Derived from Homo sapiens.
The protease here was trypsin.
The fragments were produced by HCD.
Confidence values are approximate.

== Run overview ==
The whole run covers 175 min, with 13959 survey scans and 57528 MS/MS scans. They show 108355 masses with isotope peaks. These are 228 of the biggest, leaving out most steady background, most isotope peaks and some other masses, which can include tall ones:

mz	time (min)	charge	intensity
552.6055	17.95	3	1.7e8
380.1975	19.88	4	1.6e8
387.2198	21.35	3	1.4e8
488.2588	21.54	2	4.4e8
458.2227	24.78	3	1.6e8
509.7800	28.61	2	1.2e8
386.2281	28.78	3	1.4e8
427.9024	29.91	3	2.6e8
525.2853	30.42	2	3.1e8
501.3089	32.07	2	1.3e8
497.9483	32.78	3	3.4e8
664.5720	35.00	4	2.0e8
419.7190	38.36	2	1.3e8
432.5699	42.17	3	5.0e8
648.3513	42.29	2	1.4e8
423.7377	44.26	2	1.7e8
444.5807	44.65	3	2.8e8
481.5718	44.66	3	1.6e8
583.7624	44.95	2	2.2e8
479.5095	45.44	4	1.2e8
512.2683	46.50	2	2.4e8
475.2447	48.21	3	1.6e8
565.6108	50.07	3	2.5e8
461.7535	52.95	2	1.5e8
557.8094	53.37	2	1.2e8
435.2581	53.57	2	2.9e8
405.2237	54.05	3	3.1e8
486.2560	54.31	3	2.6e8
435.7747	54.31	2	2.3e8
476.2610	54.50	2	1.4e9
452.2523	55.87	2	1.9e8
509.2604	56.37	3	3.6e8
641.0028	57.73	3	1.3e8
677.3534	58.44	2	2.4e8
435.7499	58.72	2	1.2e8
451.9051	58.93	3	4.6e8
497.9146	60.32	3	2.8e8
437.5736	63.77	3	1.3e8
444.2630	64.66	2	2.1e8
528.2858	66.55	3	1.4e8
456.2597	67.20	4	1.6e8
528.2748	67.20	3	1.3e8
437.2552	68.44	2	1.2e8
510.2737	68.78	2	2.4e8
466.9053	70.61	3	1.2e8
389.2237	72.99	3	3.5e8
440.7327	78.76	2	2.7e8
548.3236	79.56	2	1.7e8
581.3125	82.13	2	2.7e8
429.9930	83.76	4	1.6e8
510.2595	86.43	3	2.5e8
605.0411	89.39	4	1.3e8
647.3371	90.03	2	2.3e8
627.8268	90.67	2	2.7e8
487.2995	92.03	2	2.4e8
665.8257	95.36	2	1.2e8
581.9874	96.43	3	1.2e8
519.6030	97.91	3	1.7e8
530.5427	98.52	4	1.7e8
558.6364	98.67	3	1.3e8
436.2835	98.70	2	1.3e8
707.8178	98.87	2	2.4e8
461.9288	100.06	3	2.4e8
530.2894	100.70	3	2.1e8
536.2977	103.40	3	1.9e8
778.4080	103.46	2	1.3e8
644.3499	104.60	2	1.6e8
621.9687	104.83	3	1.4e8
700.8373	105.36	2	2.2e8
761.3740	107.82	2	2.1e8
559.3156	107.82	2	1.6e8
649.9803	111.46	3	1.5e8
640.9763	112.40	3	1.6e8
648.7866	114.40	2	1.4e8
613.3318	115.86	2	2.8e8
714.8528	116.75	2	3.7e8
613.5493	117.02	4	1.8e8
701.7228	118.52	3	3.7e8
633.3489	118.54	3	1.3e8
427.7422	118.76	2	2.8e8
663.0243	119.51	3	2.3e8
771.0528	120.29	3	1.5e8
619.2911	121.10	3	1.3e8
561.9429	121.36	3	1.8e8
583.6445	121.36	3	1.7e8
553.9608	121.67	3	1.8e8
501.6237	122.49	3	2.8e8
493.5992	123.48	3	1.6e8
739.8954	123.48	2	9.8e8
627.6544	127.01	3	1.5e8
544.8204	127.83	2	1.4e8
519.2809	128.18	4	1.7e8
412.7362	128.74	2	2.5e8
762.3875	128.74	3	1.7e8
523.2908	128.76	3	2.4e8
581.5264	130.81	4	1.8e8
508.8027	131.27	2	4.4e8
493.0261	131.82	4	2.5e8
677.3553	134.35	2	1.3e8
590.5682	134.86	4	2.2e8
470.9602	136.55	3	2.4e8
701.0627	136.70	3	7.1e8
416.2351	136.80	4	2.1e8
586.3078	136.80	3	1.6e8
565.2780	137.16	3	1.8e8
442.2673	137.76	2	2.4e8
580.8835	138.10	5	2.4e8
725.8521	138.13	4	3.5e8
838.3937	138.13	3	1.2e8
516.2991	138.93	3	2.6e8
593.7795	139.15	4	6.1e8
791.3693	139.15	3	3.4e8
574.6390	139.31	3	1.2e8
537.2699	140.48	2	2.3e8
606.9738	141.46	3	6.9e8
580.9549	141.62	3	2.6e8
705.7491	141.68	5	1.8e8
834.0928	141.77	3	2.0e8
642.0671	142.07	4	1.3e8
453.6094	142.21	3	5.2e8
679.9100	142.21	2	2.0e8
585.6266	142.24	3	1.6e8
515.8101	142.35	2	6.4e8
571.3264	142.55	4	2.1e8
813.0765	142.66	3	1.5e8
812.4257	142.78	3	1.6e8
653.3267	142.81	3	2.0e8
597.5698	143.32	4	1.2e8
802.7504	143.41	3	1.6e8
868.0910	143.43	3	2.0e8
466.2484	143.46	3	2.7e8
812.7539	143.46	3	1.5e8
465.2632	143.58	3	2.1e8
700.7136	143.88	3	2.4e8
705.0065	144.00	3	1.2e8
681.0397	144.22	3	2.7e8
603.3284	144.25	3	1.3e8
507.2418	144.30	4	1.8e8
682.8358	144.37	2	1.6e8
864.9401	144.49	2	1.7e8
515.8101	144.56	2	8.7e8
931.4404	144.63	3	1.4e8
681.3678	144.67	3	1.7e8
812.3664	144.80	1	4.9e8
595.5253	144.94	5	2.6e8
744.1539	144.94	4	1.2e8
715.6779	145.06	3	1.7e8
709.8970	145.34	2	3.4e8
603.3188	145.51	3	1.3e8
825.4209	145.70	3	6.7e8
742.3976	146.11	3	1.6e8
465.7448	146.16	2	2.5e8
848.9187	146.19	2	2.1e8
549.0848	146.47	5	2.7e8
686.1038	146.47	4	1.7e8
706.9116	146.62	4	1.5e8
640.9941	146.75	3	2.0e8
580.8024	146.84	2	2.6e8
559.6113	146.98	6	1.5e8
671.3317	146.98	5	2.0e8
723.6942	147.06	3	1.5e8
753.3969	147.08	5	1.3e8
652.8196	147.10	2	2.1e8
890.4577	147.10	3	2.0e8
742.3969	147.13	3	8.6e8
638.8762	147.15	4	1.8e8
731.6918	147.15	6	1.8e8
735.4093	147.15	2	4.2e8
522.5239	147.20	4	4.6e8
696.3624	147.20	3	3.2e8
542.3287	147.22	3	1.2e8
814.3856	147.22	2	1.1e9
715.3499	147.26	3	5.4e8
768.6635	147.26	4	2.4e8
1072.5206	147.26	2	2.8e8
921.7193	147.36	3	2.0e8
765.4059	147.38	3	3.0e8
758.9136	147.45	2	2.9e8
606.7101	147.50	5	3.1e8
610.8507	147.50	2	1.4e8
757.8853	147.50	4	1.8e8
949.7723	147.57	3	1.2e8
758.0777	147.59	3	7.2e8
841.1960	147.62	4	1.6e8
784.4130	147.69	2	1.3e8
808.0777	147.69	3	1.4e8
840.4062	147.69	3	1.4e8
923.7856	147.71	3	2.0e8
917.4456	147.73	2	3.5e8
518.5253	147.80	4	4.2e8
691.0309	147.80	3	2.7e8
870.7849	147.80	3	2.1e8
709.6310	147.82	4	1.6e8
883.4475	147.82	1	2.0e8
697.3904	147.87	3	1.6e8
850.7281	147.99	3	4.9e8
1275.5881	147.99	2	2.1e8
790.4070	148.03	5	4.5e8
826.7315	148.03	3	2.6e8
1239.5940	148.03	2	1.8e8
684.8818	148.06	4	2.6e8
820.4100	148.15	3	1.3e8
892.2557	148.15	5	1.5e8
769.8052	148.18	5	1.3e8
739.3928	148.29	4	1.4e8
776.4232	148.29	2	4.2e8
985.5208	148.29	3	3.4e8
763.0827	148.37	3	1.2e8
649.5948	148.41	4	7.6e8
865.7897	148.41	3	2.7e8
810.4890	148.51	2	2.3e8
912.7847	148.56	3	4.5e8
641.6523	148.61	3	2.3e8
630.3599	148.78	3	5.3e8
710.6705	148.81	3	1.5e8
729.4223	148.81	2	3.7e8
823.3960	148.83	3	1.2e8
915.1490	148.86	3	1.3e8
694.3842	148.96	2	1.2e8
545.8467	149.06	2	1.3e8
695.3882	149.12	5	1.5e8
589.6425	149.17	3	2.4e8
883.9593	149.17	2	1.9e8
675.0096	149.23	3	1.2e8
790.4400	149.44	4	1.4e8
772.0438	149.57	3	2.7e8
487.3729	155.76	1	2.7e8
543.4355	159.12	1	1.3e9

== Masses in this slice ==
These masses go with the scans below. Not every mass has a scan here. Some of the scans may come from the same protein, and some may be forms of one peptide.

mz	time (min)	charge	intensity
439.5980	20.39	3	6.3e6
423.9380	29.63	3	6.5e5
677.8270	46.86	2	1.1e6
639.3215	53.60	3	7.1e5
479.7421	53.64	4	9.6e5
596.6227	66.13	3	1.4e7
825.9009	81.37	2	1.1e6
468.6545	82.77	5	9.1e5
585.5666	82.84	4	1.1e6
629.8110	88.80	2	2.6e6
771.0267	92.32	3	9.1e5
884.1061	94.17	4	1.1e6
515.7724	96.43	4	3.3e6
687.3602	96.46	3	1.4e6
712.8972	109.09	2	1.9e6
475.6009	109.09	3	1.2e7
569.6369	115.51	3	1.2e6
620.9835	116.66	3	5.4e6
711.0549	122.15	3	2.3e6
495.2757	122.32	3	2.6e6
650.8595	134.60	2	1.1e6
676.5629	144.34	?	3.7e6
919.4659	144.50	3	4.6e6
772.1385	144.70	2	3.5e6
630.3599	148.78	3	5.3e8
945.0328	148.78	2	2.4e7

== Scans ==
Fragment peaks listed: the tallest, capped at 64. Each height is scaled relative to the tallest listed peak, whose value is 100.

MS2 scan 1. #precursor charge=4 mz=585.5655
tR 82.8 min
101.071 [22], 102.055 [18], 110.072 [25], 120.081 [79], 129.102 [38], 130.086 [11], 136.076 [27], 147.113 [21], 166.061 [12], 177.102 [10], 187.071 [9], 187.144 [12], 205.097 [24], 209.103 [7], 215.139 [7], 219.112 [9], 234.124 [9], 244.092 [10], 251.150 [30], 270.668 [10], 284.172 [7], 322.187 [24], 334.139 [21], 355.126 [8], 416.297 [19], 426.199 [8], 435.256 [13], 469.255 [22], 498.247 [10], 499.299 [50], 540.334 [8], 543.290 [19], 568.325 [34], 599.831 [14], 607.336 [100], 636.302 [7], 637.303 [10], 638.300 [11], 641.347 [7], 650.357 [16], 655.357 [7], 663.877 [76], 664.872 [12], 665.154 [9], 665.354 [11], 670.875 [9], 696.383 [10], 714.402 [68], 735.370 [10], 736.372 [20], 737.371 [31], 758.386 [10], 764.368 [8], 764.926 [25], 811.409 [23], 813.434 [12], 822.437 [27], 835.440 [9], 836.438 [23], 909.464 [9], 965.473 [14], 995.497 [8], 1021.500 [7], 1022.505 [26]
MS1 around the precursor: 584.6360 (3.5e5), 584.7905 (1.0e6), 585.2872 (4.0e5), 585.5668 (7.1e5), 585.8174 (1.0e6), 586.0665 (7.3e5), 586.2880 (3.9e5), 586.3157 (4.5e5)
Best match: IHAFVQDTTLSEPRQAEIRK (almost certain)
Ion assignments: 147.113 is y1, 416.297 is y3, 499.299 is y8 2+, 607.336 is y10 2+, 663.877 is y11 2+, 714.402 is y12 2+, 764.926 is y13 2+, 822.437 is y14 2+, 251.150 is b2, 322.187 is b3, 469.255 is b4, 568.325 is b5, 696.383 is b6, 811.409 is b7, 129.102 is y1-H2O, 130.086 is y1-NH3, 813.434 is y14-H2O 2+, 995.497 is b9-H2O, 498.247 is b9-H2O 2+, 187.144 is int(TL-CO), 209.103 is int(HA), 215.139 is int(TL), 219.112 is int(AF), 244.092 is int(QD), 101.071 is immonium Q, 102.055 is immonium E, 110.072 is immonium H, 120.081 is immonium F

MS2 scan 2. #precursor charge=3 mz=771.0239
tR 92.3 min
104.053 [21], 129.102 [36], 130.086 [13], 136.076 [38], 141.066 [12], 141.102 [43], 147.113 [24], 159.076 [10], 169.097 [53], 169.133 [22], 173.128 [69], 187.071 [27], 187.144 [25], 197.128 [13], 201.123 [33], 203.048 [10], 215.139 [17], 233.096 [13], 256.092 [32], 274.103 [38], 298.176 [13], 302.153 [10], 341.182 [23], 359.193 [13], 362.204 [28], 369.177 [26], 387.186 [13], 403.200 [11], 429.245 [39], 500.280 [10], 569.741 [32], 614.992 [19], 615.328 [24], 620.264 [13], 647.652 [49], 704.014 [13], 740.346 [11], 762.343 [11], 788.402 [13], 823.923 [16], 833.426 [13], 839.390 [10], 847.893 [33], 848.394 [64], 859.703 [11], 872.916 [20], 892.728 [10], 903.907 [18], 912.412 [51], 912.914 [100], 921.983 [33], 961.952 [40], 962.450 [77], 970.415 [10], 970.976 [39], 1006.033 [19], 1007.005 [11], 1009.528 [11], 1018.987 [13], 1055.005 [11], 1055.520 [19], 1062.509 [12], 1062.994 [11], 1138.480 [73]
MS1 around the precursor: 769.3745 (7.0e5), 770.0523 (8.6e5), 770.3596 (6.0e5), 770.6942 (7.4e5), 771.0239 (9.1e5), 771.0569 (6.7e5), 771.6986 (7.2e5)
Best match: ADSLVEGTSSRYSMYN(deam)SVSQK selected as M+1 (highly likely)
Ion assignments: 147.113 is y1, 362.204 is y3, 848.394 is y15 2+, 912.914 is y16 2+, 962.450 is y17 2+, 1018.987 is y18 2+, 1062.509 is y19 2+, 187.071 is b2, 274.103 is b3, 387.186 is b4, 129.102 is y1-H2O, 130.086 is y1-NH3, 839.390 is y15-H2O 2+, 903.907 is y16-H2O 2+, 256.092 is b3-H2O, 369.177 is b4-H2O, 159.076 is a2, 359.193 is a4, 104.053 is immonium M, 136.076 is immonium Y

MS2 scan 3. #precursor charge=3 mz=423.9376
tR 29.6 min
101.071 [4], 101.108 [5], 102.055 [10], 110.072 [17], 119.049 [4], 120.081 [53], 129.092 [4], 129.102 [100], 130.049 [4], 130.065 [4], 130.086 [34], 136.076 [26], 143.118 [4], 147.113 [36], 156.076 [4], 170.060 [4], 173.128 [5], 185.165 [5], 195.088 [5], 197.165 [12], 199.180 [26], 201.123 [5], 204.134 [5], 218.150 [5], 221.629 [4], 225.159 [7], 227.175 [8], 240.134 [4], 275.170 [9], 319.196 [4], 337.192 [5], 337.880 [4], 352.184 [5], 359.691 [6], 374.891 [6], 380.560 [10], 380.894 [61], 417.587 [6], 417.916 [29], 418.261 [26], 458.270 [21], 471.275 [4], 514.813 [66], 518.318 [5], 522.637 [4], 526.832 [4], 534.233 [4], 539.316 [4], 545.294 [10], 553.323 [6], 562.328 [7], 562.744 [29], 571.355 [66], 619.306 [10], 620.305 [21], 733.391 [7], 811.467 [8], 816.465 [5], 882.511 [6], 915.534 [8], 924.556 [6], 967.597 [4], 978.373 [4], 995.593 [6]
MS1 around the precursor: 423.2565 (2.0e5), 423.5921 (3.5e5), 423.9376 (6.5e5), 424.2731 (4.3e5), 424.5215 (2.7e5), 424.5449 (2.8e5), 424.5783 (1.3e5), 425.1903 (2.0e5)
Best match: KLLVQRASVGAK (almost certain)
Ion assignments: 147.113 is y1, 218.150 is y2, 275.170 is y3, 816.465 is y8, 915.534 is y9, 458.270 is y9 2+, 514.813 is y10 2+, 571.355 is y11 2+, 526.832 is b10 2+, 129.102 is y1-H2O, 130.086 is y1-NH3, 201.123 is y2-NH3, 225.159 is b2-NH3, 518.318 is b10-NH3 2+, 101.108 is a1, 418.261 is prec-NH3 3+, 101.071 is immonium Q

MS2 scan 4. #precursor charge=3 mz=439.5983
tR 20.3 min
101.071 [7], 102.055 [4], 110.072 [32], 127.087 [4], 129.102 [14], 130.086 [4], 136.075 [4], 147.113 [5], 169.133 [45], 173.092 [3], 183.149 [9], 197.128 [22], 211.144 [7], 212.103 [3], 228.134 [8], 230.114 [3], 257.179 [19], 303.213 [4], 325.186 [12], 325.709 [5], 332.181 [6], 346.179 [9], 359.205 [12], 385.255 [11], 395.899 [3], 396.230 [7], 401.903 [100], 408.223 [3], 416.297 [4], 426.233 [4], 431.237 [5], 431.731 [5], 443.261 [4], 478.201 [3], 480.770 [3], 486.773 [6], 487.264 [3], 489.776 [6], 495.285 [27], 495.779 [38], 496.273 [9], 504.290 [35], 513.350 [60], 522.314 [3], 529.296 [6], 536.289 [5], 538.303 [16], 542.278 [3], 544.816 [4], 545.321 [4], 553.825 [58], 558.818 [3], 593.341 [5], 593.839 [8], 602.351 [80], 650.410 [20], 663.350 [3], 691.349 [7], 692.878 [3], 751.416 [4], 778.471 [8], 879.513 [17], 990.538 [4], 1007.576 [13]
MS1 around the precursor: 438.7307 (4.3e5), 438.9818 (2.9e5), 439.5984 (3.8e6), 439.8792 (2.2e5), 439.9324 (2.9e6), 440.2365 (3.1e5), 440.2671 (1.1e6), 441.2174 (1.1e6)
Best match: IPVQTQHPIRK (almost certain)
Ion assignments: 147.113 is y1, 303.213 is y2, 416.297 is y3, 513.350 is y4, 257.179 is y4 2+, 650.410 is y5, 325.709 is y5 2+, 778.471 is y6, 879.513 is y7, 1007.576 is y8, 504.290 is y8 2+, 553.825 is y9 2+, 602.351 is y10 2+, 401.903 is y10 3+, 211.144 is b2, 129.102 is y1-H2O, 130.086 is y1-NH3, 990.538 is y8-NH3, 495.285 is y8-H2O 2+, 495.779 is y8-NH3 2+, 544.816 is y9-H2O 2+, 593.341 is y10-H2O 2+, 593.839 is y10-NH3 2+, 183.149 is a2, 169.133 is int(PV-CO), 197.128 is int(PV), 212.103 is int(QT-H2O), 228.134 is int(VQ), 230.114 is int(QT), 325.186 is int(PVQ), 426.233 is int(PVQT), 691.349 is int(PVQTQH), 101.071 is immonium Q, 110.072 is immonium H, 545.321 is y9-H2O 2+ M+1

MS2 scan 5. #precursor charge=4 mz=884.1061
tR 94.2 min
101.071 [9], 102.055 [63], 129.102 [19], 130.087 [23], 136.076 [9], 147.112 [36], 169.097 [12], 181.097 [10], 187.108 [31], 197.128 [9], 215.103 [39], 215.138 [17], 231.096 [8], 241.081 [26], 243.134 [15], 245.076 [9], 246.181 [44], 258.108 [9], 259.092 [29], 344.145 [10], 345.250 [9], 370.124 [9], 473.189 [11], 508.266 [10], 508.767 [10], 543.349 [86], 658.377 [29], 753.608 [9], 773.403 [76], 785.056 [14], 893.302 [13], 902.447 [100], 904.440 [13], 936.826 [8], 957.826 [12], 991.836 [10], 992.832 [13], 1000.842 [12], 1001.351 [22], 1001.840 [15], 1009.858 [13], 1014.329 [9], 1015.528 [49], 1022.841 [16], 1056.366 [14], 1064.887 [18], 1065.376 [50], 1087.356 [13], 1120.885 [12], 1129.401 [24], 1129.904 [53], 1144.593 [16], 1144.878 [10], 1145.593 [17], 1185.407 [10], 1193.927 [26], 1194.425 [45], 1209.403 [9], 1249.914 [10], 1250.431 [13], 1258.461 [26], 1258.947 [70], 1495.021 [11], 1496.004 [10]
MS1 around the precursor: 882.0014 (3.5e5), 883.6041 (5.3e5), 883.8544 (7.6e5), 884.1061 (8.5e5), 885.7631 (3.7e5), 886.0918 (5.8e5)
Best match: VDEEDSDEESHHDEMSEQEEELEDDPTVVK selected as M+3 (almost certain)
Ion assignments: 147.112 is y1, 246.181 is y2, 345.250 is y3, 543.349 is y5, 658.377 is y6, 773.403 is y7, 902.447 is y8, 1015.528 is y9, 508.266 is y9 2+, 215.103 is b2, 344.145 is b3, 473.189 is b4, 1000.842 is b17 2+, 1064.887 is b18 2+, 1129.401 is b19 2+, 1193.927 is b20 2+, 129.102 is y1-H2O, 130.087 is y1-NH3, 215.138 is y4-NH3 2+, 991.836 is b17-H2O 2+, 1056.366 is b18-NH3 2+, 1120.885 is b19-NH3 2+, 1185.407 is b20-NH3 2+, 187.108 is a2, 231.096 is int(EE-CO), 241.081 is int(EE-H2O), 243.134 is int(EL), 245.076 is int(DE), 258.108 is int(EQ), 259.092 is int(EE), 101.071 is immonium Q, 102.055 is immonium E, 508.767 is y9 2+ M+1, 1001.351 is b17 2+ M+1, 1129.904 is b19 2+ M+1, 1194.425 is b20 2+ M+1

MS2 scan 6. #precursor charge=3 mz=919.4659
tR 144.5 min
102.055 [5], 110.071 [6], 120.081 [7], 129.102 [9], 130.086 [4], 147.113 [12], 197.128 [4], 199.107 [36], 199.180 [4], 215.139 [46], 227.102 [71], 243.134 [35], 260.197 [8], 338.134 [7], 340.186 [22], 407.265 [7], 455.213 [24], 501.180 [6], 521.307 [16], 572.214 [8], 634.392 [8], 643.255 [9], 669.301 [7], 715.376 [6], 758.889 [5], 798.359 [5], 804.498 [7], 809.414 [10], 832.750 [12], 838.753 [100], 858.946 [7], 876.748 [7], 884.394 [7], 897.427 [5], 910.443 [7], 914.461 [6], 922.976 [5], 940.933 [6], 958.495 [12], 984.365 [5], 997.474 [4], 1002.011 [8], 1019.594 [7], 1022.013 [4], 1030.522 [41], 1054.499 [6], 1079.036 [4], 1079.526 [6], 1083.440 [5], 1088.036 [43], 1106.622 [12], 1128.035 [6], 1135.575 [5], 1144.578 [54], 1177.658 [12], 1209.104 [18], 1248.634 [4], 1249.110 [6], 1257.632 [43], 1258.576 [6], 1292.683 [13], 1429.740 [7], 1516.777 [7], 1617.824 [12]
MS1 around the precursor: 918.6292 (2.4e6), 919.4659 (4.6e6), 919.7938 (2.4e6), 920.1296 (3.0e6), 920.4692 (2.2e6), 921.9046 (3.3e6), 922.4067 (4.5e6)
Best match: IEPELDGSAQVTSHDASTNGLINFIK (almost certain)
Ion assignments: 147.113 is y1, 260.197 is y2, 407.265 is y3, 521.307 is y4, 634.392 is y5, 804.498 is y7, 1019.594 is y9, 1106.622 is y10, 1177.658 is y11, 1292.683 is y12, 1429.740 is y13, 715.376 is y13 2+, 1516.777 is y14, 758.889 is y14 2+, 1617.824 is y15, 809.414 is y15 2+, 858.946 is y16 2+, 922.976 is y17 2+, 958.495 is y18 2+, 1002.011 is y19 2+, 1030.522 is y20 2+, 1088.036 is y21 2+, 1144.578 is y22 2+, 1209.104 is y23 2+, 1257.632 is y24 2+, 838.753 is y24 3+, 243.134 is b2, 340.186 is b3, 129.102 is y1-H2O, 130.086 is y1-NH3, 914.461 is y17-NH3 2+, 1022.013 is y20-NH3 2+, 1079.036 is y21-H2O 2+, 1079.526 is y21-NH3 2+, 1135.575 is y22-H2O 2+, 215.139 is a2, 199.107 is int(EP-CO), 227.102 is int(EP), 455.213 is int(PELD), 102.055 is immonium E, 110.071 is immonium H, 120.081 is immonium F

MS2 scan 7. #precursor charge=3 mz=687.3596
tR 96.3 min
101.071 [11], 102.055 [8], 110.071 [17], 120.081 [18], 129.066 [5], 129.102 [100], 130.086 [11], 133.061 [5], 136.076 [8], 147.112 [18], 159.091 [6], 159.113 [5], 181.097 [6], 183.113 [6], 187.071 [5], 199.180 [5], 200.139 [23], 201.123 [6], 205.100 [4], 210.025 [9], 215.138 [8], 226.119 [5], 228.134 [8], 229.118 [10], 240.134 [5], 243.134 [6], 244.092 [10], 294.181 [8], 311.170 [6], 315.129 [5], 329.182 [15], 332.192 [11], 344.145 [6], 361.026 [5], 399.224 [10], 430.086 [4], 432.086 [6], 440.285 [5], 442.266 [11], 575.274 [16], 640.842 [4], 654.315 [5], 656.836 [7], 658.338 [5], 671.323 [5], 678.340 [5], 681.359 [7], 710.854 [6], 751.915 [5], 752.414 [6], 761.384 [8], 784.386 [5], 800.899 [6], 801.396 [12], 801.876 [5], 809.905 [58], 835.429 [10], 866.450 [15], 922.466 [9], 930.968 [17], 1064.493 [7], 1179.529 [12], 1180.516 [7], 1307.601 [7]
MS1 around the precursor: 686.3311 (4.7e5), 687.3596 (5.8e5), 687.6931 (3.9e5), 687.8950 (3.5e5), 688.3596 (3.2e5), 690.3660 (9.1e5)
Best match: AKELPTLKDNDFINEGQK (almost certain)
Ion assignments: 147.112 is y1, 332.192 is y3, 575.274 is y5, 835.429 is y7, 1064.493 is y9, 1179.529 is y10, 1307.601 is y11, 654.315 is y11 2+, 710.854 is y12 2+, 761.384 is y13 2+, 809.905 is y14 2+, 866.450 is y15 2+, 930.968 is y16 2+, 200.139 is b2, 329.182 is b3, 442.266 is b4, 129.102 is y1-H2O, 130.086 is y1-NH3, 800.899 is y14-H2O 2+, 801.396 is y14-NH3 2+, 922.466 is y16-NH3 2+, 183.113 is b2-NH3, 311.170 is b3-H2O, 678.340 is b12-NH3 2+, 681.359 is prec-H2O 3+, 187.071 is int(EG), 215.138 is int(TL), 228.134 is int(IN), 243.134 is int(EL), 244.092 is int(NE), 315.129 is int(EGQ), 440.285 is int(PTLK), 101.071 is immonium Q, 102.055 is immonium E, 120.081 is immonium F

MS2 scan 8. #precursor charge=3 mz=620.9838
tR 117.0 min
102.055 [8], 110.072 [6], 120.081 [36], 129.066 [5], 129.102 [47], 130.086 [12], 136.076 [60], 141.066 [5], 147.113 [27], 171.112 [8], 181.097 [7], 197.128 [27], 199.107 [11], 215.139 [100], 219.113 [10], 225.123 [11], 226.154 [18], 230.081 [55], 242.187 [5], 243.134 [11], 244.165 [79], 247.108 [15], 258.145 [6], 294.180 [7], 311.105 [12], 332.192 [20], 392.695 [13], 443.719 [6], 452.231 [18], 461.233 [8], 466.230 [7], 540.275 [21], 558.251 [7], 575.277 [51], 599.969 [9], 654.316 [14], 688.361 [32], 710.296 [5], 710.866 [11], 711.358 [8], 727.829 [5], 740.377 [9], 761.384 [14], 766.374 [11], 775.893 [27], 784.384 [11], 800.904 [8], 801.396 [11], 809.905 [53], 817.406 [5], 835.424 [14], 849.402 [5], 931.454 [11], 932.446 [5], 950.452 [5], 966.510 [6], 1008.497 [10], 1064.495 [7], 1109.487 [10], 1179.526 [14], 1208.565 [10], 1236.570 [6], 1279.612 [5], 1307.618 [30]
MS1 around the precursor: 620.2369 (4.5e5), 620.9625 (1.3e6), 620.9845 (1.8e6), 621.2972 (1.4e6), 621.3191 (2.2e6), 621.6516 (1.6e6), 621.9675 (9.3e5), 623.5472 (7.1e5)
Against scan 7, this peptide measures about 199.13 Da lighter. Shared peaks include that scan's y5, y7, y9, y10, y11, y11 2+, y13 2+ and y14 2+. Shifted by that mass: scan 7's b4 to 243.134 (b2 here).
Best match: ELPTLKDNDFINEGQK (almost certain)
Ion assignments: 147.113 is y1, 332.192 is y3, 461.233 is y4, 575.277 is y5, 688.361 is y6, 835.424 is y7, 950.452 is y8, 1064.495 is y9, 1179.526 is y10, 1307.618 is y11, 654.316 is y11 2+, 761.384 is y13 2+, 809.905 is y14 2+, 540.275 is y14 3+, 243.134 is b2, 129.102 is y1-H2O, 130.086 is y1-NH3, 258.145 is y2-NH3, 558.251 is y5-NH3, 932.446 is y8-H2O, 800.904 is y14-H2O 2+, 801.396 is y14-NH3 2+, 225.123 is b2-H2O, 1008.497 is b9-H2O, 849.402 is b15-NH3 2+, 102.055 is a1, 215.139 is a2, 171.112 is int(PT-CO), 181.097 is int(PT-H2O), 199.107 is int(PT), 242.187 is int(LK), 120.081 is immonium F

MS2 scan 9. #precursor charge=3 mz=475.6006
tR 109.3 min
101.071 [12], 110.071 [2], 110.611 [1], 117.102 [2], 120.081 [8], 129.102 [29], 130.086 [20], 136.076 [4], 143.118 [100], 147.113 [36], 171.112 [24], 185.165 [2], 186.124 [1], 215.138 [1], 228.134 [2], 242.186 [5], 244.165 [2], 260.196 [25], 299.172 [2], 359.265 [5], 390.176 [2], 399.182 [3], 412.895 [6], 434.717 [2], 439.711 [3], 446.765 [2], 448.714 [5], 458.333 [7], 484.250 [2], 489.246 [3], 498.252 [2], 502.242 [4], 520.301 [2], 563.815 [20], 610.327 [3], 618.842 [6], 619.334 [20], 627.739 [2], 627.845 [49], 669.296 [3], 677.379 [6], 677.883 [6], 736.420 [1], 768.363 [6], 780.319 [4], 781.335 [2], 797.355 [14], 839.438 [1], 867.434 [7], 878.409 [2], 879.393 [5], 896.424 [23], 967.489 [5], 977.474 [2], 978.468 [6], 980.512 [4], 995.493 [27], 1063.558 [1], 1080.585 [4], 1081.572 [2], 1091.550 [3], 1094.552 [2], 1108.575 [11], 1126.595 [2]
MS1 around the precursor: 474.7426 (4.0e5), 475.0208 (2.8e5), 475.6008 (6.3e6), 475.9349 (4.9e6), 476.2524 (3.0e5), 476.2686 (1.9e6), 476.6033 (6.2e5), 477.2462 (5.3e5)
Best match: AVQSFRYDVVLK (almost certain)
Ion assignments: 147.113 is y1, 260.196 is y2, 359.265 is y3, 458.333 is y4, 736.420 is y6, 446.765 is y7 2+, 520.301 is y8 2+, 563.815 is y9 2+, 627.845 is y10 2+, 677.379 is y11 2+, 171.112 is b2, 299.172 is b3, 129.102 is y1-H2O, 130.086 is y1-NH3, 242.186 is y2-H2O, 618.842 is y10-H2O 2+, 619.334 is y10-NH3 2+, 143.118 is a2, 228.134 is int(VQ), 101.071 is immonium Q, 120.081 is immonium F, 136.076 is immonium Y, 677.883 is y11 2+ M+1

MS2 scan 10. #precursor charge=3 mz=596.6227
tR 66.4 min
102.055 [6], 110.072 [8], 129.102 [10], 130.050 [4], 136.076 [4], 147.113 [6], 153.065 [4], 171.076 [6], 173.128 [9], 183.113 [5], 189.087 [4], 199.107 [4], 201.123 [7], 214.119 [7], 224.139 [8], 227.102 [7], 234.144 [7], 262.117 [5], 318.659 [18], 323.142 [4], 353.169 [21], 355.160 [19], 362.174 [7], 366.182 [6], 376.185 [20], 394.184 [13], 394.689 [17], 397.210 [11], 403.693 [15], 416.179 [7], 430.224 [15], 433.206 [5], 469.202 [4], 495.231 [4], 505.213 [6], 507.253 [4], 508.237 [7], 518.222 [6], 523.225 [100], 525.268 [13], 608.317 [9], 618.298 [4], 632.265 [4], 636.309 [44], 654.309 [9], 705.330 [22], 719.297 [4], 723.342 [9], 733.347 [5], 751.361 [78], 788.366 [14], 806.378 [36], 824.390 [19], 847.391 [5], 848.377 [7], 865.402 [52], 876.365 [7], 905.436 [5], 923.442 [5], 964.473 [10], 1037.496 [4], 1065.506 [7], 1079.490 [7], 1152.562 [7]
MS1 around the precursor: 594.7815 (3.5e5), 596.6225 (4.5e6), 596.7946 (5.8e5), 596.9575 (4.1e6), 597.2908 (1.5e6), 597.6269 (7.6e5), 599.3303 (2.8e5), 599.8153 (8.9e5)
Best match: HGAGAEISTVNPEQYSK (almost certain)
Ion assignments: 147.113 is y1, 234.144 is y2, 397.210 is y3, 199.107 is y3 2+, 525.268 is y4, 654.309 is y5, 751.361 is y6, 376.185 is y6 2+, 865.402 is y7, 433.206 is y7 2+, 964.473 is y8, 1152.562 is y10, 394.184 is b5, 523.225 is b6, 262.117 is b6 2+, 636.309 is b7, 318.659 is b7 2+, 723.342 is b8, 362.174 is b8 2+, 824.390 is b9, 1037.496 is b11, 129.102 is y1-H2O, 507.253 is y4-H2O, 508.237 is y4-NH3, 733.347 is y6-H2O, 847.391 is y7-H2O, 848.377 is y7-NH3, 505.213 is b6-H2O, 618.298 is b7-H2O, 705.330 is b8-H2O, 353.169 is b8-H2O 2+, 806.378 is b9-H2O, 403.693 is b9-H2O 2+, 495.231 is a6, 608.317 is a7, 171.076 is int(ST-H2O), 173.128 is int(IS-CO), 183.113 is int(IS-H2O), 189.087 is int(ST), 201.123 is int(IS), 214.119 is int(VN), 227.102 is int(PE), 355.160 is int(PEQ), 469.202 is int(NPEQ), 518.222 is int(PEQY), 102.055 is immonium E, 110.072 is immonium H, 136.076 is immonium Y

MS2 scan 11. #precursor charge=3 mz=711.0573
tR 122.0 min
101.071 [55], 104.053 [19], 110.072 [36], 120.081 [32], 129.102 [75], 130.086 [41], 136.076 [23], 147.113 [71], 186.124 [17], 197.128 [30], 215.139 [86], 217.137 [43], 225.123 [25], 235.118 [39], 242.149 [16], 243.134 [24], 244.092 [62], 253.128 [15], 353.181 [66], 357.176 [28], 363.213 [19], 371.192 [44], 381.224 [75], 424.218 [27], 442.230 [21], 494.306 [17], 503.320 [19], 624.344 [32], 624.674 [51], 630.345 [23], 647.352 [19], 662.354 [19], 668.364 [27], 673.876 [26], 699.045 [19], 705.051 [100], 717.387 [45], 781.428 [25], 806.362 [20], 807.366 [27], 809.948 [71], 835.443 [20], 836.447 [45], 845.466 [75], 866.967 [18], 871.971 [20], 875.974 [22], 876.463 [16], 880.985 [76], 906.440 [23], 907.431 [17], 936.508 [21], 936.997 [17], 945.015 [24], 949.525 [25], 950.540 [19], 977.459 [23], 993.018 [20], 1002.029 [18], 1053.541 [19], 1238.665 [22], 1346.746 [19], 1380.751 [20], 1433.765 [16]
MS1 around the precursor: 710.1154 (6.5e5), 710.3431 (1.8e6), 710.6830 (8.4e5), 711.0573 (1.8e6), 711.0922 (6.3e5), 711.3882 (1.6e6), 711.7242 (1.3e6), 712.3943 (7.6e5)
Best match: ELQAAGKSPEDLERLLPHK (almost certain)
Ion assignments: 147.113 is y1, 381.224 is y3, 494.306 is y4, 503.320 is y8 2+, 1346.746 is y11, 673.876 is y11 2+, 1433.765 is y12, 717.387 is y12 2+, 781.428 is y13 2+, 809.948 is y14 2+, 845.466 is y15 2+, 880.985 is y16 2+, 945.015 is y17 2+, 630.345 is y17 3+, 243.134 is b2, 371.192 is b3, 442.230 is b4, 875.974 is b16 2+, 993.018 is b18 2+, 129.102 is y1-H2O, 130.086 is y1-NH3, 363.213 is y3-H2O, 871.971 is y16-H2O 2+, 936.508 is y17-NH3 2+, 225.123 is b2-H2O, 353.181 is b3-H2O, 424.218 is b4-H2O, 866.967 is b16-H2O 2+, 215.139 is a2, 705.051 is prec-H2O 3+, 186.124 is int(GK), 235.118 is int(PH), 242.149 is int(LQ), 101.071 is immonium Q, 110.072 is immonium H

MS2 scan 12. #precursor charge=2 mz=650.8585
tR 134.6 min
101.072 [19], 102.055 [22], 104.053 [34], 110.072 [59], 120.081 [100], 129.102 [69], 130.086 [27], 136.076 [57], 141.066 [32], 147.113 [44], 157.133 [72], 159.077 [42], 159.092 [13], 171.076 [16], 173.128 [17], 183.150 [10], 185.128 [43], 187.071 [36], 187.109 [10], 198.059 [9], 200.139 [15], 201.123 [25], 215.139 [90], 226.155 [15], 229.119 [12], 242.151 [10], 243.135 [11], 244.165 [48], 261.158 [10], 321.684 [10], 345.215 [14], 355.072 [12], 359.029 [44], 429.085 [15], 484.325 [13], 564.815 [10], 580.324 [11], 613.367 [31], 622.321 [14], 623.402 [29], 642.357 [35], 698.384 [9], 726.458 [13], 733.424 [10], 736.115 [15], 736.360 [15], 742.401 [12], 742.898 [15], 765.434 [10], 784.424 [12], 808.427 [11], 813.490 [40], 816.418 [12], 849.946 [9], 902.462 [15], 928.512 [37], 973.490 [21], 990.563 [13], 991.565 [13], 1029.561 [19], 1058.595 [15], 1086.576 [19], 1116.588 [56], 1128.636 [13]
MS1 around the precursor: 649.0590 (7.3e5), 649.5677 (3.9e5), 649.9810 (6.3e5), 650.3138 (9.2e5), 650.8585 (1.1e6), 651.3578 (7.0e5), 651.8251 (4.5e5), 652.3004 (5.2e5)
Best match: ALSTDSIERLPV (almost certain)
Ion assignments: 215.139 is y2, 484.325 is y4, 613.367 is y5, 726.458 is y6, 813.490 is y7, 928.512 is y8, 1029.561 is y9, 1116.588 is y10, 185.128 is b2, 973.490 is b9, 1086.576 is b10, 157.133 is a2, 244.165 is a3, 102.055 is immonium E

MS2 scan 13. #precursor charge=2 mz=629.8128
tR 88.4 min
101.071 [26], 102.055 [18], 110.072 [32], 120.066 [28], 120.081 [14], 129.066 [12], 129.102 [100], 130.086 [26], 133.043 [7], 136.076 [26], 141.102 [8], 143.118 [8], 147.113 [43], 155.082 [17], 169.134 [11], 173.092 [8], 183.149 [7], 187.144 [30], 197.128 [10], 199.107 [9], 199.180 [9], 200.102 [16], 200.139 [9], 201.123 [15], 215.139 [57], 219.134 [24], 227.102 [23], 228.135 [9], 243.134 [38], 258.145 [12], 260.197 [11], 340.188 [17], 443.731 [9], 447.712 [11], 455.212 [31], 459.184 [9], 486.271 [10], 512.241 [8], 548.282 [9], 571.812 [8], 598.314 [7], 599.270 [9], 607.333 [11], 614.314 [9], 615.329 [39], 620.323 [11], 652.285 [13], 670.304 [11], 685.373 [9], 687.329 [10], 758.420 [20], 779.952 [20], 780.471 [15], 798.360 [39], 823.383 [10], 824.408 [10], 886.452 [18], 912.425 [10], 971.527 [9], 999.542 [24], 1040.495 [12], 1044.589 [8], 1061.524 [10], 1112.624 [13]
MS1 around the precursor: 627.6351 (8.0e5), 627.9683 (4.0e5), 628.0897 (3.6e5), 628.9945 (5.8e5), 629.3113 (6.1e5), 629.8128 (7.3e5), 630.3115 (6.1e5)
Best match: IEPELDGSAQVT (more likely than not)
Ion assignments: 120.066 is y1, 219.134 is y2, 243.134 is b2, 340.188 is b3, 912.425 is b9, 1040.495 is b10, 102.055 is y1-H2O, 201.123 is y2-H2O, 823.383 is b8-H2O, 215.139 is a2, 455.212 is int(PELD), 599.270 is int(PELDGS), 101.071 is immonium Q

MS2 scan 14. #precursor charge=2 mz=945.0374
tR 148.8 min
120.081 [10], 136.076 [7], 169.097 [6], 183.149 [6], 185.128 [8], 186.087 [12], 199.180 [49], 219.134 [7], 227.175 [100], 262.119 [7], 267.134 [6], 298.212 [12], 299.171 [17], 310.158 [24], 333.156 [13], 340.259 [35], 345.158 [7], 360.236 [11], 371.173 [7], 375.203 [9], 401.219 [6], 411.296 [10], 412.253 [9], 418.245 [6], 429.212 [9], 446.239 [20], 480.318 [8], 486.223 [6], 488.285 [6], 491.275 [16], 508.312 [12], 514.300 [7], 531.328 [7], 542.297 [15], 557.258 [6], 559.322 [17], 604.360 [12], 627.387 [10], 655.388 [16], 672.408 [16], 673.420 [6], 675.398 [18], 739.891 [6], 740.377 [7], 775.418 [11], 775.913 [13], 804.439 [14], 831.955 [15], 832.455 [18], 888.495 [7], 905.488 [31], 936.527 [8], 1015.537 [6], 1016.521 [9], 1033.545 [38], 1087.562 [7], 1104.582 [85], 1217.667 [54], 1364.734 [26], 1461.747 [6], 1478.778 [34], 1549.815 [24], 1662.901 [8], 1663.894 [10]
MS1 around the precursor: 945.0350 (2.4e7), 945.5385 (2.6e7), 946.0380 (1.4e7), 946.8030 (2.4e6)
Best match: ILLANFLAQTEALMRGK (almost certain)
Ion assignments: 360.236 is y3, 491.275 is y4, 604.360 is y5, 675.398 is y6, 804.439 is y7, 905.488 is y8, 1033.545 is y9, 1104.582 is y10, 1217.667 is y11, 1364.734 is y12, 1478.778 is y13, 739.891 is y13 2+, 1549.815 is y14, 775.418 is y14 2+, 1662.901 is y15, 831.955 is y15 2+, 888.495 is y16 2+, 227.175 is b2, 340.259 is b3, 411.296 is b4, 672.408 is b6, 1015.537 is y9-H2O, 1016.521 is y9-NH3, 1087.562 is y10-NH3, 1461.747 is y13-NH3, 508.312 is b5-NH3, 199.180 is a2, 936.527 is prec-NH3 2+, 185.128 is int(LA), 186.087 is int(AN), 262.119 is int(NF), 298.212 is int(LLA), 299.171 is int(LAN), 333.156 is int(ANF), 375.203 is int(NFL), 412.253 is int(LLAN), 446.239 is int(LANF), 120.081 is immonium F, 775.913 is y14 2+ M+1, 832.455 is y15 2+ M+1, 1663.894 is y15 M+1

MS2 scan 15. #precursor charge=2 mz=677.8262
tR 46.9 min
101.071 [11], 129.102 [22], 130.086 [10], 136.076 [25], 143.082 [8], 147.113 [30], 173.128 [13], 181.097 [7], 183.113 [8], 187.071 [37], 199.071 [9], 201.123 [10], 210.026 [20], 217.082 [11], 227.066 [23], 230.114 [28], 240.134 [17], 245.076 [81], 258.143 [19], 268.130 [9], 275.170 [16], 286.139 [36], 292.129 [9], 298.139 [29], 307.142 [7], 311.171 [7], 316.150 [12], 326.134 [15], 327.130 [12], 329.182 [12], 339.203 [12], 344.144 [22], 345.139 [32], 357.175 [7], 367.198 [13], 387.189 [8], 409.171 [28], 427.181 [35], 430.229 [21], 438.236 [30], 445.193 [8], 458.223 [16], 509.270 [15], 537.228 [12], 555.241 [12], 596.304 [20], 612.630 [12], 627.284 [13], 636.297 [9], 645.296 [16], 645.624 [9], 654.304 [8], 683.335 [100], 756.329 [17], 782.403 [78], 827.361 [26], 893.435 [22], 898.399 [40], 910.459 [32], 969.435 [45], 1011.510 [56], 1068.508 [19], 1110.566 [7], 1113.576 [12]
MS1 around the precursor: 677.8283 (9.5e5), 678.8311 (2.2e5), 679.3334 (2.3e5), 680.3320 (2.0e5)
Best match: EDVTQVSSAYQK (almost certain)
Ion assignments: 147.113 is y1, 275.170 is y2, 438.236 is y3, 509.270 is y4, 596.304 is y5, 683.335 is y6, 782.403 is y7, 910.459 is y8, 1011.510 is y9, 1110.566 is y10, 245.076 is b2, 344.144 is b3, 445.193 is b4, 129.102 is y1-H2O, 130.086 is y1-NH3, 258.143 is y2-NH3, 893.435 is y8-NH3, 227.066 is b2-H2O, 326.134 is b3-H2O, 427.181 is b4-H2O, 555.241 is b5-H2O, 654.304 is b6-H2O, 217.082 is a2, 316.150 is a3, 173.128 is int(VT-CO), 183.113 is int(VT-H2O), 201.123 is int(VT), 230.114 is int(TQ), 292.129 is int(YQ), 311.171 is int(VTQ-H2O), 329.182 is int(VTQ), 409.171 is int(SSAY), 101.071 is immonium Q, 136.076 is immonium Y

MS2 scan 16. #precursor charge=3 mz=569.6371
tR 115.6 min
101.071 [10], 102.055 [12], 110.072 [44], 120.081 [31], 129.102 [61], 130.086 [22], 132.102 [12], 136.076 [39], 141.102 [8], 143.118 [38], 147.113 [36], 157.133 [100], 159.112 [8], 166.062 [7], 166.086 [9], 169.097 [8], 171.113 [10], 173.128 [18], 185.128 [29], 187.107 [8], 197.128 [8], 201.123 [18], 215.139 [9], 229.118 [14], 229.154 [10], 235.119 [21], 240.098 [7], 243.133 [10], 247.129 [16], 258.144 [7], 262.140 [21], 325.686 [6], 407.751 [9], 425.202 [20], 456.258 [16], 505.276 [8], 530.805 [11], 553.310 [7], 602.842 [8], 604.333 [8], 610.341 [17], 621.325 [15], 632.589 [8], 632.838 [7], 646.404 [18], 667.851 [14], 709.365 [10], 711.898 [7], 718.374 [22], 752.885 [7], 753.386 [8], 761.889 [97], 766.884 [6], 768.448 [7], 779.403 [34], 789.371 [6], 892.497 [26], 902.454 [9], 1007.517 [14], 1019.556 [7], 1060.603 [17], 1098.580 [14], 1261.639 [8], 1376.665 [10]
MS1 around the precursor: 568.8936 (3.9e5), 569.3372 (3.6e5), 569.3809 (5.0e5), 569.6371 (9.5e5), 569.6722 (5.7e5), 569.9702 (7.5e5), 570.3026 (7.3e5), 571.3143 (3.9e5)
Relative to scan 12, this peptide measures about 406.19 Da heavier. Recurring here: scan 12's b2. Moved by the same mass: that scan's y2 to 621.325 (y5 here), y5 to 1019.556 (y8 here).
Best match: ALSTDSIERLPVYN(deam)K (almost certain)
Ion assignments: 147.113 is y1, 262.140 is y2, 425.202 is y3, 621.325 is y5, 1019.556 is y8, 610.341 is y10 2+, 667.851 is y11 2+, 718.374 is y12 2+, 761.889 is y13 2+, 185.128 is b2, 129.102 is y1-H2O, 130.086 is y1-NH3, 709.365 is y12-H2O 2+, 752.885 is y13-H2O 2+, 157.133 is a2, 173.128 is int(LS-CO), 197.128 is int(PV), 201.123 is int(LS), 215.139 is int(IE-CO), 243.133 is int(IE), 102.055 is immonium E, 136.076 is immonium Y, 753.386 is y13-H2O 2+ M+1

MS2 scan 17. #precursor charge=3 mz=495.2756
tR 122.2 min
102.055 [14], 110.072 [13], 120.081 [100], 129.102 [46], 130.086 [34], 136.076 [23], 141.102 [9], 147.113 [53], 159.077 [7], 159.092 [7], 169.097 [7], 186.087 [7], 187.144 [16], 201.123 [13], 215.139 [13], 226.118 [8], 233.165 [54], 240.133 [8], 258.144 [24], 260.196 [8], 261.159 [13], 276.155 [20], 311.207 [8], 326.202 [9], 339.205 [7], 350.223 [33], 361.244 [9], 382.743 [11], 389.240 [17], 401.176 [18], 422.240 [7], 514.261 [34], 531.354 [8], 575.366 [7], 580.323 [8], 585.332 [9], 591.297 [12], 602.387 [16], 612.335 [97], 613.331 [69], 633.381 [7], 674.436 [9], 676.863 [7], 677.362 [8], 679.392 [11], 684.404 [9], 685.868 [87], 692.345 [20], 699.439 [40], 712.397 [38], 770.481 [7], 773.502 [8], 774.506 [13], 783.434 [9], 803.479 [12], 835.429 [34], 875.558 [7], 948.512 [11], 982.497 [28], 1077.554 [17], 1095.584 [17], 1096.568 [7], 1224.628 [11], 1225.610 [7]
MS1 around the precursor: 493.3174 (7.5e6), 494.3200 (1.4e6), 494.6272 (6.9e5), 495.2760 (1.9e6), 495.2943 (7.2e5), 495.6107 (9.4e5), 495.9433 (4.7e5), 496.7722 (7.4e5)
Best match: LFYRVLTSDIEK (almost certain)
Ion assignments: 147.113 is y1, 276.155 is y2, 389.240 is y3, 591.297 is y5, 692.345 is y6, 612.335 is y10 2+, 685.868 is y11 2+, 261.159 is b2, 580.323 is b4, 679.392 is b5, 1095.584 is b9, 129.102 is y1-H2O, 130.086 is y1-NH3, 258.144 is y2-H2O, 676.863 is y11-H2O 2+, 677.362 is y11-NH3 2+, 233.165 is a2, 187.144 is int(LT-CO), 215.139 is int(LT), 102.055 is immonium E, 120.081 is immonium F, 136.076 is immonium Y

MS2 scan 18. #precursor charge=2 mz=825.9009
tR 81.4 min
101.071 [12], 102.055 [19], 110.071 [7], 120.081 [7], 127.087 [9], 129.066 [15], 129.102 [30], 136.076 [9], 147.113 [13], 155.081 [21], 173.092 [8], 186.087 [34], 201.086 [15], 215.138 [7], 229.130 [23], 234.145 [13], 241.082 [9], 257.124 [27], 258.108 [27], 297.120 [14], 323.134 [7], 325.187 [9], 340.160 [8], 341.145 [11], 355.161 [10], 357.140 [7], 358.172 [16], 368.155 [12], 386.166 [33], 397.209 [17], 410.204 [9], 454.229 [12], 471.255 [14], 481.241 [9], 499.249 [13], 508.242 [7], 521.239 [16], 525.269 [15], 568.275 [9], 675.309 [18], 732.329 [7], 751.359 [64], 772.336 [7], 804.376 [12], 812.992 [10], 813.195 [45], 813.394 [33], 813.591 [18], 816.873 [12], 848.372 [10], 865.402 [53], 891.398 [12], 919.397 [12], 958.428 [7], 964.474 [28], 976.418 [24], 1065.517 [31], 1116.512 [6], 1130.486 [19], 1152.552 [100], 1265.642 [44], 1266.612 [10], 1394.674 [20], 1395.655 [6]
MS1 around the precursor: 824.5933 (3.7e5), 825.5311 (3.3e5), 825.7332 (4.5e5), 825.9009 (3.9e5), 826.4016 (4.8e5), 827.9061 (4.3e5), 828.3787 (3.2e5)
Compared with scan 10, this peptide measures about 137.06 Da lighter. Shared peaks include scan 10's y1, y2, y3, y4, y6, y7, y8 and y10. Moved by the same mass: that scan's b5 to 257.124 (b4 here), b6 to 386.166 (b5 here), b7 to 499.249 (b6 here).
Best match: GAGAEISTVNPEQYSK (almost certain)
Ion assignments: 147.113 is y1, 234.145 is y2, 397.209 is y3, 525.269 is y4, 751.359 is y6, 865.402 is y7, 964.474 is y8, 1065.517 is y9, 1152.552 is y10, 1265.642 is y11, 1394.674 is y12, 129.066 is b2, 186.087 is b3, 257.124 is b4, 386.166 is b5, 499.249 is b6, 129.102 is y1-H2O, 508.242 is y4-NH3, 848.372 is y7-NH3, 368.155 is b5-H2O, 481.241 is b6-H2O, 568.275 is b7-H2O, 101.071 is a2, 229.130 is a4, 358.172 is a5, 471.255 is a6, 173.092 is int(AE-CO), 201.086 is int(AE), 258.108 is int(EQ), 323.134 is int(NPE-H2O), 341.145 is int(NPE), 355.161 is int(PEQ), 102.055 is immonium E, 136.076 is immonium Y

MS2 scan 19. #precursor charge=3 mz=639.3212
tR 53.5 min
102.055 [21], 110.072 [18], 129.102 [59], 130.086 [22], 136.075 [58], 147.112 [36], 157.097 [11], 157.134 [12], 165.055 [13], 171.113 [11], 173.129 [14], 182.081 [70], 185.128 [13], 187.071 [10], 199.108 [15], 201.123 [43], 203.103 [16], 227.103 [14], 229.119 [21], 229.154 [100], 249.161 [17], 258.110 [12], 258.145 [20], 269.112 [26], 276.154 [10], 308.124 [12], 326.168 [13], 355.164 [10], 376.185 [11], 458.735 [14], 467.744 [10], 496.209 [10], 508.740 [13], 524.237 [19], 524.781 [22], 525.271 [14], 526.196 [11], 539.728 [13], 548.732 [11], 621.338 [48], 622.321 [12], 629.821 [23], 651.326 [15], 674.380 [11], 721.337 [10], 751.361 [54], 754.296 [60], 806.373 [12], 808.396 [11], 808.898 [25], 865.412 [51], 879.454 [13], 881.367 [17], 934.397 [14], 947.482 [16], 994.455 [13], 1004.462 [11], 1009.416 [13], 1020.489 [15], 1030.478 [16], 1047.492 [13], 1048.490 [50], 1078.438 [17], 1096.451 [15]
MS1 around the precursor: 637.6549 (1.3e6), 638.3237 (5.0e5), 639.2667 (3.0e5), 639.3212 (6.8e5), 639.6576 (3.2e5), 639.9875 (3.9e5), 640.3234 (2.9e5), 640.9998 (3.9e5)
Compared with scan 10, the neutral mass is about 128.10 Da heavier. Recurring here: scan 10's y1, y3 2+, y4, y6, y6 2+ and y7. Moved by the same mass, divided by the ion's charge: scan 10's b6 to 651.326 (b7 here), b6 2+ to 326.168 (b7 2+ here).
Best match: KHGAGAEISTVNPEQYSK (highly likely)
Ion assignments: 147.112 is y1, 199.108 is y3 2+, 525.271 is y4, 751.361 is y6, 376.185 is y6 2+, 865.412 is y7, 651.326 is b7, 326.168 is b7 2+, 129.102 is y1-H2O, 130.086 is y1-NH3, 1047.492 is y9-H2O, 1048.490 is y9-NH3, 467.744 is b10-H2O 2+, 258.110 is int(GAE), 355.164 is int(PEQ), 102.055 is immonium E, 110.072 is immonium H, 136.075 is immonium Y

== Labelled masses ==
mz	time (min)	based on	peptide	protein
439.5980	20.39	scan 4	IPVQTQHPIRK	GPI
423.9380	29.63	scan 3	KLLVQRASVGAK	U2AF2
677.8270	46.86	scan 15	EDVTQVSSAYQK	CTTN
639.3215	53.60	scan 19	KHGAGAEISTVNPEQYSK	PIP4K2A (or a close relative)
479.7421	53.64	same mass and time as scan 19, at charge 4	KHGAGAEISTVNPEQYSK	PIP4K2A (or a close relative)
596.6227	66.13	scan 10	HGAGAEISTVNPEQYSK	PIP4K2A (or a close relative)
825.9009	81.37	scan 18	GAGAEISTVNPEQYSK	PIP4K2A (or a close relative)
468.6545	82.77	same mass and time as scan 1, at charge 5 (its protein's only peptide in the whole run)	IHAFVQDTTLSEPRQAEIRK	CMTR1 (rests on one peptide)
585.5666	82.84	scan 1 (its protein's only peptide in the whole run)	IHAFVQDTTLSEPRQAEIRK	CMTR1 (rests on one peptide)
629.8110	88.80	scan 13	IEPELDGSAQVT (uncertain)	GPI, if the peptide is right
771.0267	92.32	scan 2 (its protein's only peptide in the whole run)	ADSLVEGTSSRYSMYN(deam)SVSQK selected as M+1	CMTR1 (rests on one peptide)
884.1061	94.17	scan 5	VDEEDSDEESHHDEMSEQEEELEDDPTVVK selected as M+3	MTRES1
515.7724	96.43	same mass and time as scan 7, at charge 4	AKELPTLKDNDFINEGQK	PIP4K2A
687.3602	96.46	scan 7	AKELPTLKDNDFINEGQK	PIP4K2A
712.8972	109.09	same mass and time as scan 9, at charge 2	AVQSFRYDVVLK	MTRES1
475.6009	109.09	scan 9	AVQSFRYDVVLK	MTRES1
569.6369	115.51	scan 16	ALSTDSIERLPVYN(deam)K	PDK1
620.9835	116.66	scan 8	ELPTLKDNDFINEGQK	PIP4K2A
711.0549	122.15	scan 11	ELQAAGKSPEDLERLLPHK	GPI
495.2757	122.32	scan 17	LFYRVLTSDIEK	ME1
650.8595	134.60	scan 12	ALSTDSIERLPV	PDK1
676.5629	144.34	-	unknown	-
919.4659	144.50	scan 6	IEPELDGSAQVTSHDASTNGLINFIK	GPI
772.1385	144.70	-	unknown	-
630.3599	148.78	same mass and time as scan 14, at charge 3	ILLANFLAQTEALMRGK	GPI
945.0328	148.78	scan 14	ILLANFLAQTEALMRGK	GPI

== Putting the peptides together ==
- Scans 1 and 2: 2 peptides of Cap-specific mRNA (nucleoside-2'-O-)-methyltransferase 1 (CMTR1, Q8N1G2). These scans cover residues 73-93 and 514-533 of its 835 residues.
- Scans 4, 6, 11 and 14: 4 peptides of Glucose-6-phosphate isomerase (GPI, P06744). These scans cover residues 408-418, 424-440, 448-466 and 525-550 of its 558 residues. Scan 13 may belong here too.
- Scans 5 and 9: 2 peptides of Mitochondrial transcription rescue factor 1 (MTRES1, Q9P0P8). These scans cover residues 101-130 and 138-149 of its 240 residues.
- Scans 7, 8, 10, 18 and 19: 5 peptides of Phosphatidylinositol 5-phosphate 4-kinase type-2 alpha (PIP4K2A, P48426). These scans cover residues 227-244 and 378-395 of its 406 residues. 3 of the peptides could also come from a close relative.
- Scans 12 and 16: 2 peptides of [Pyruvate dehydrogenase (acetyl-transferring)] kinase isozyme 1, mitochondrial (PDK1, Q15118). These scans cover residues 391-405 of its 436 residues.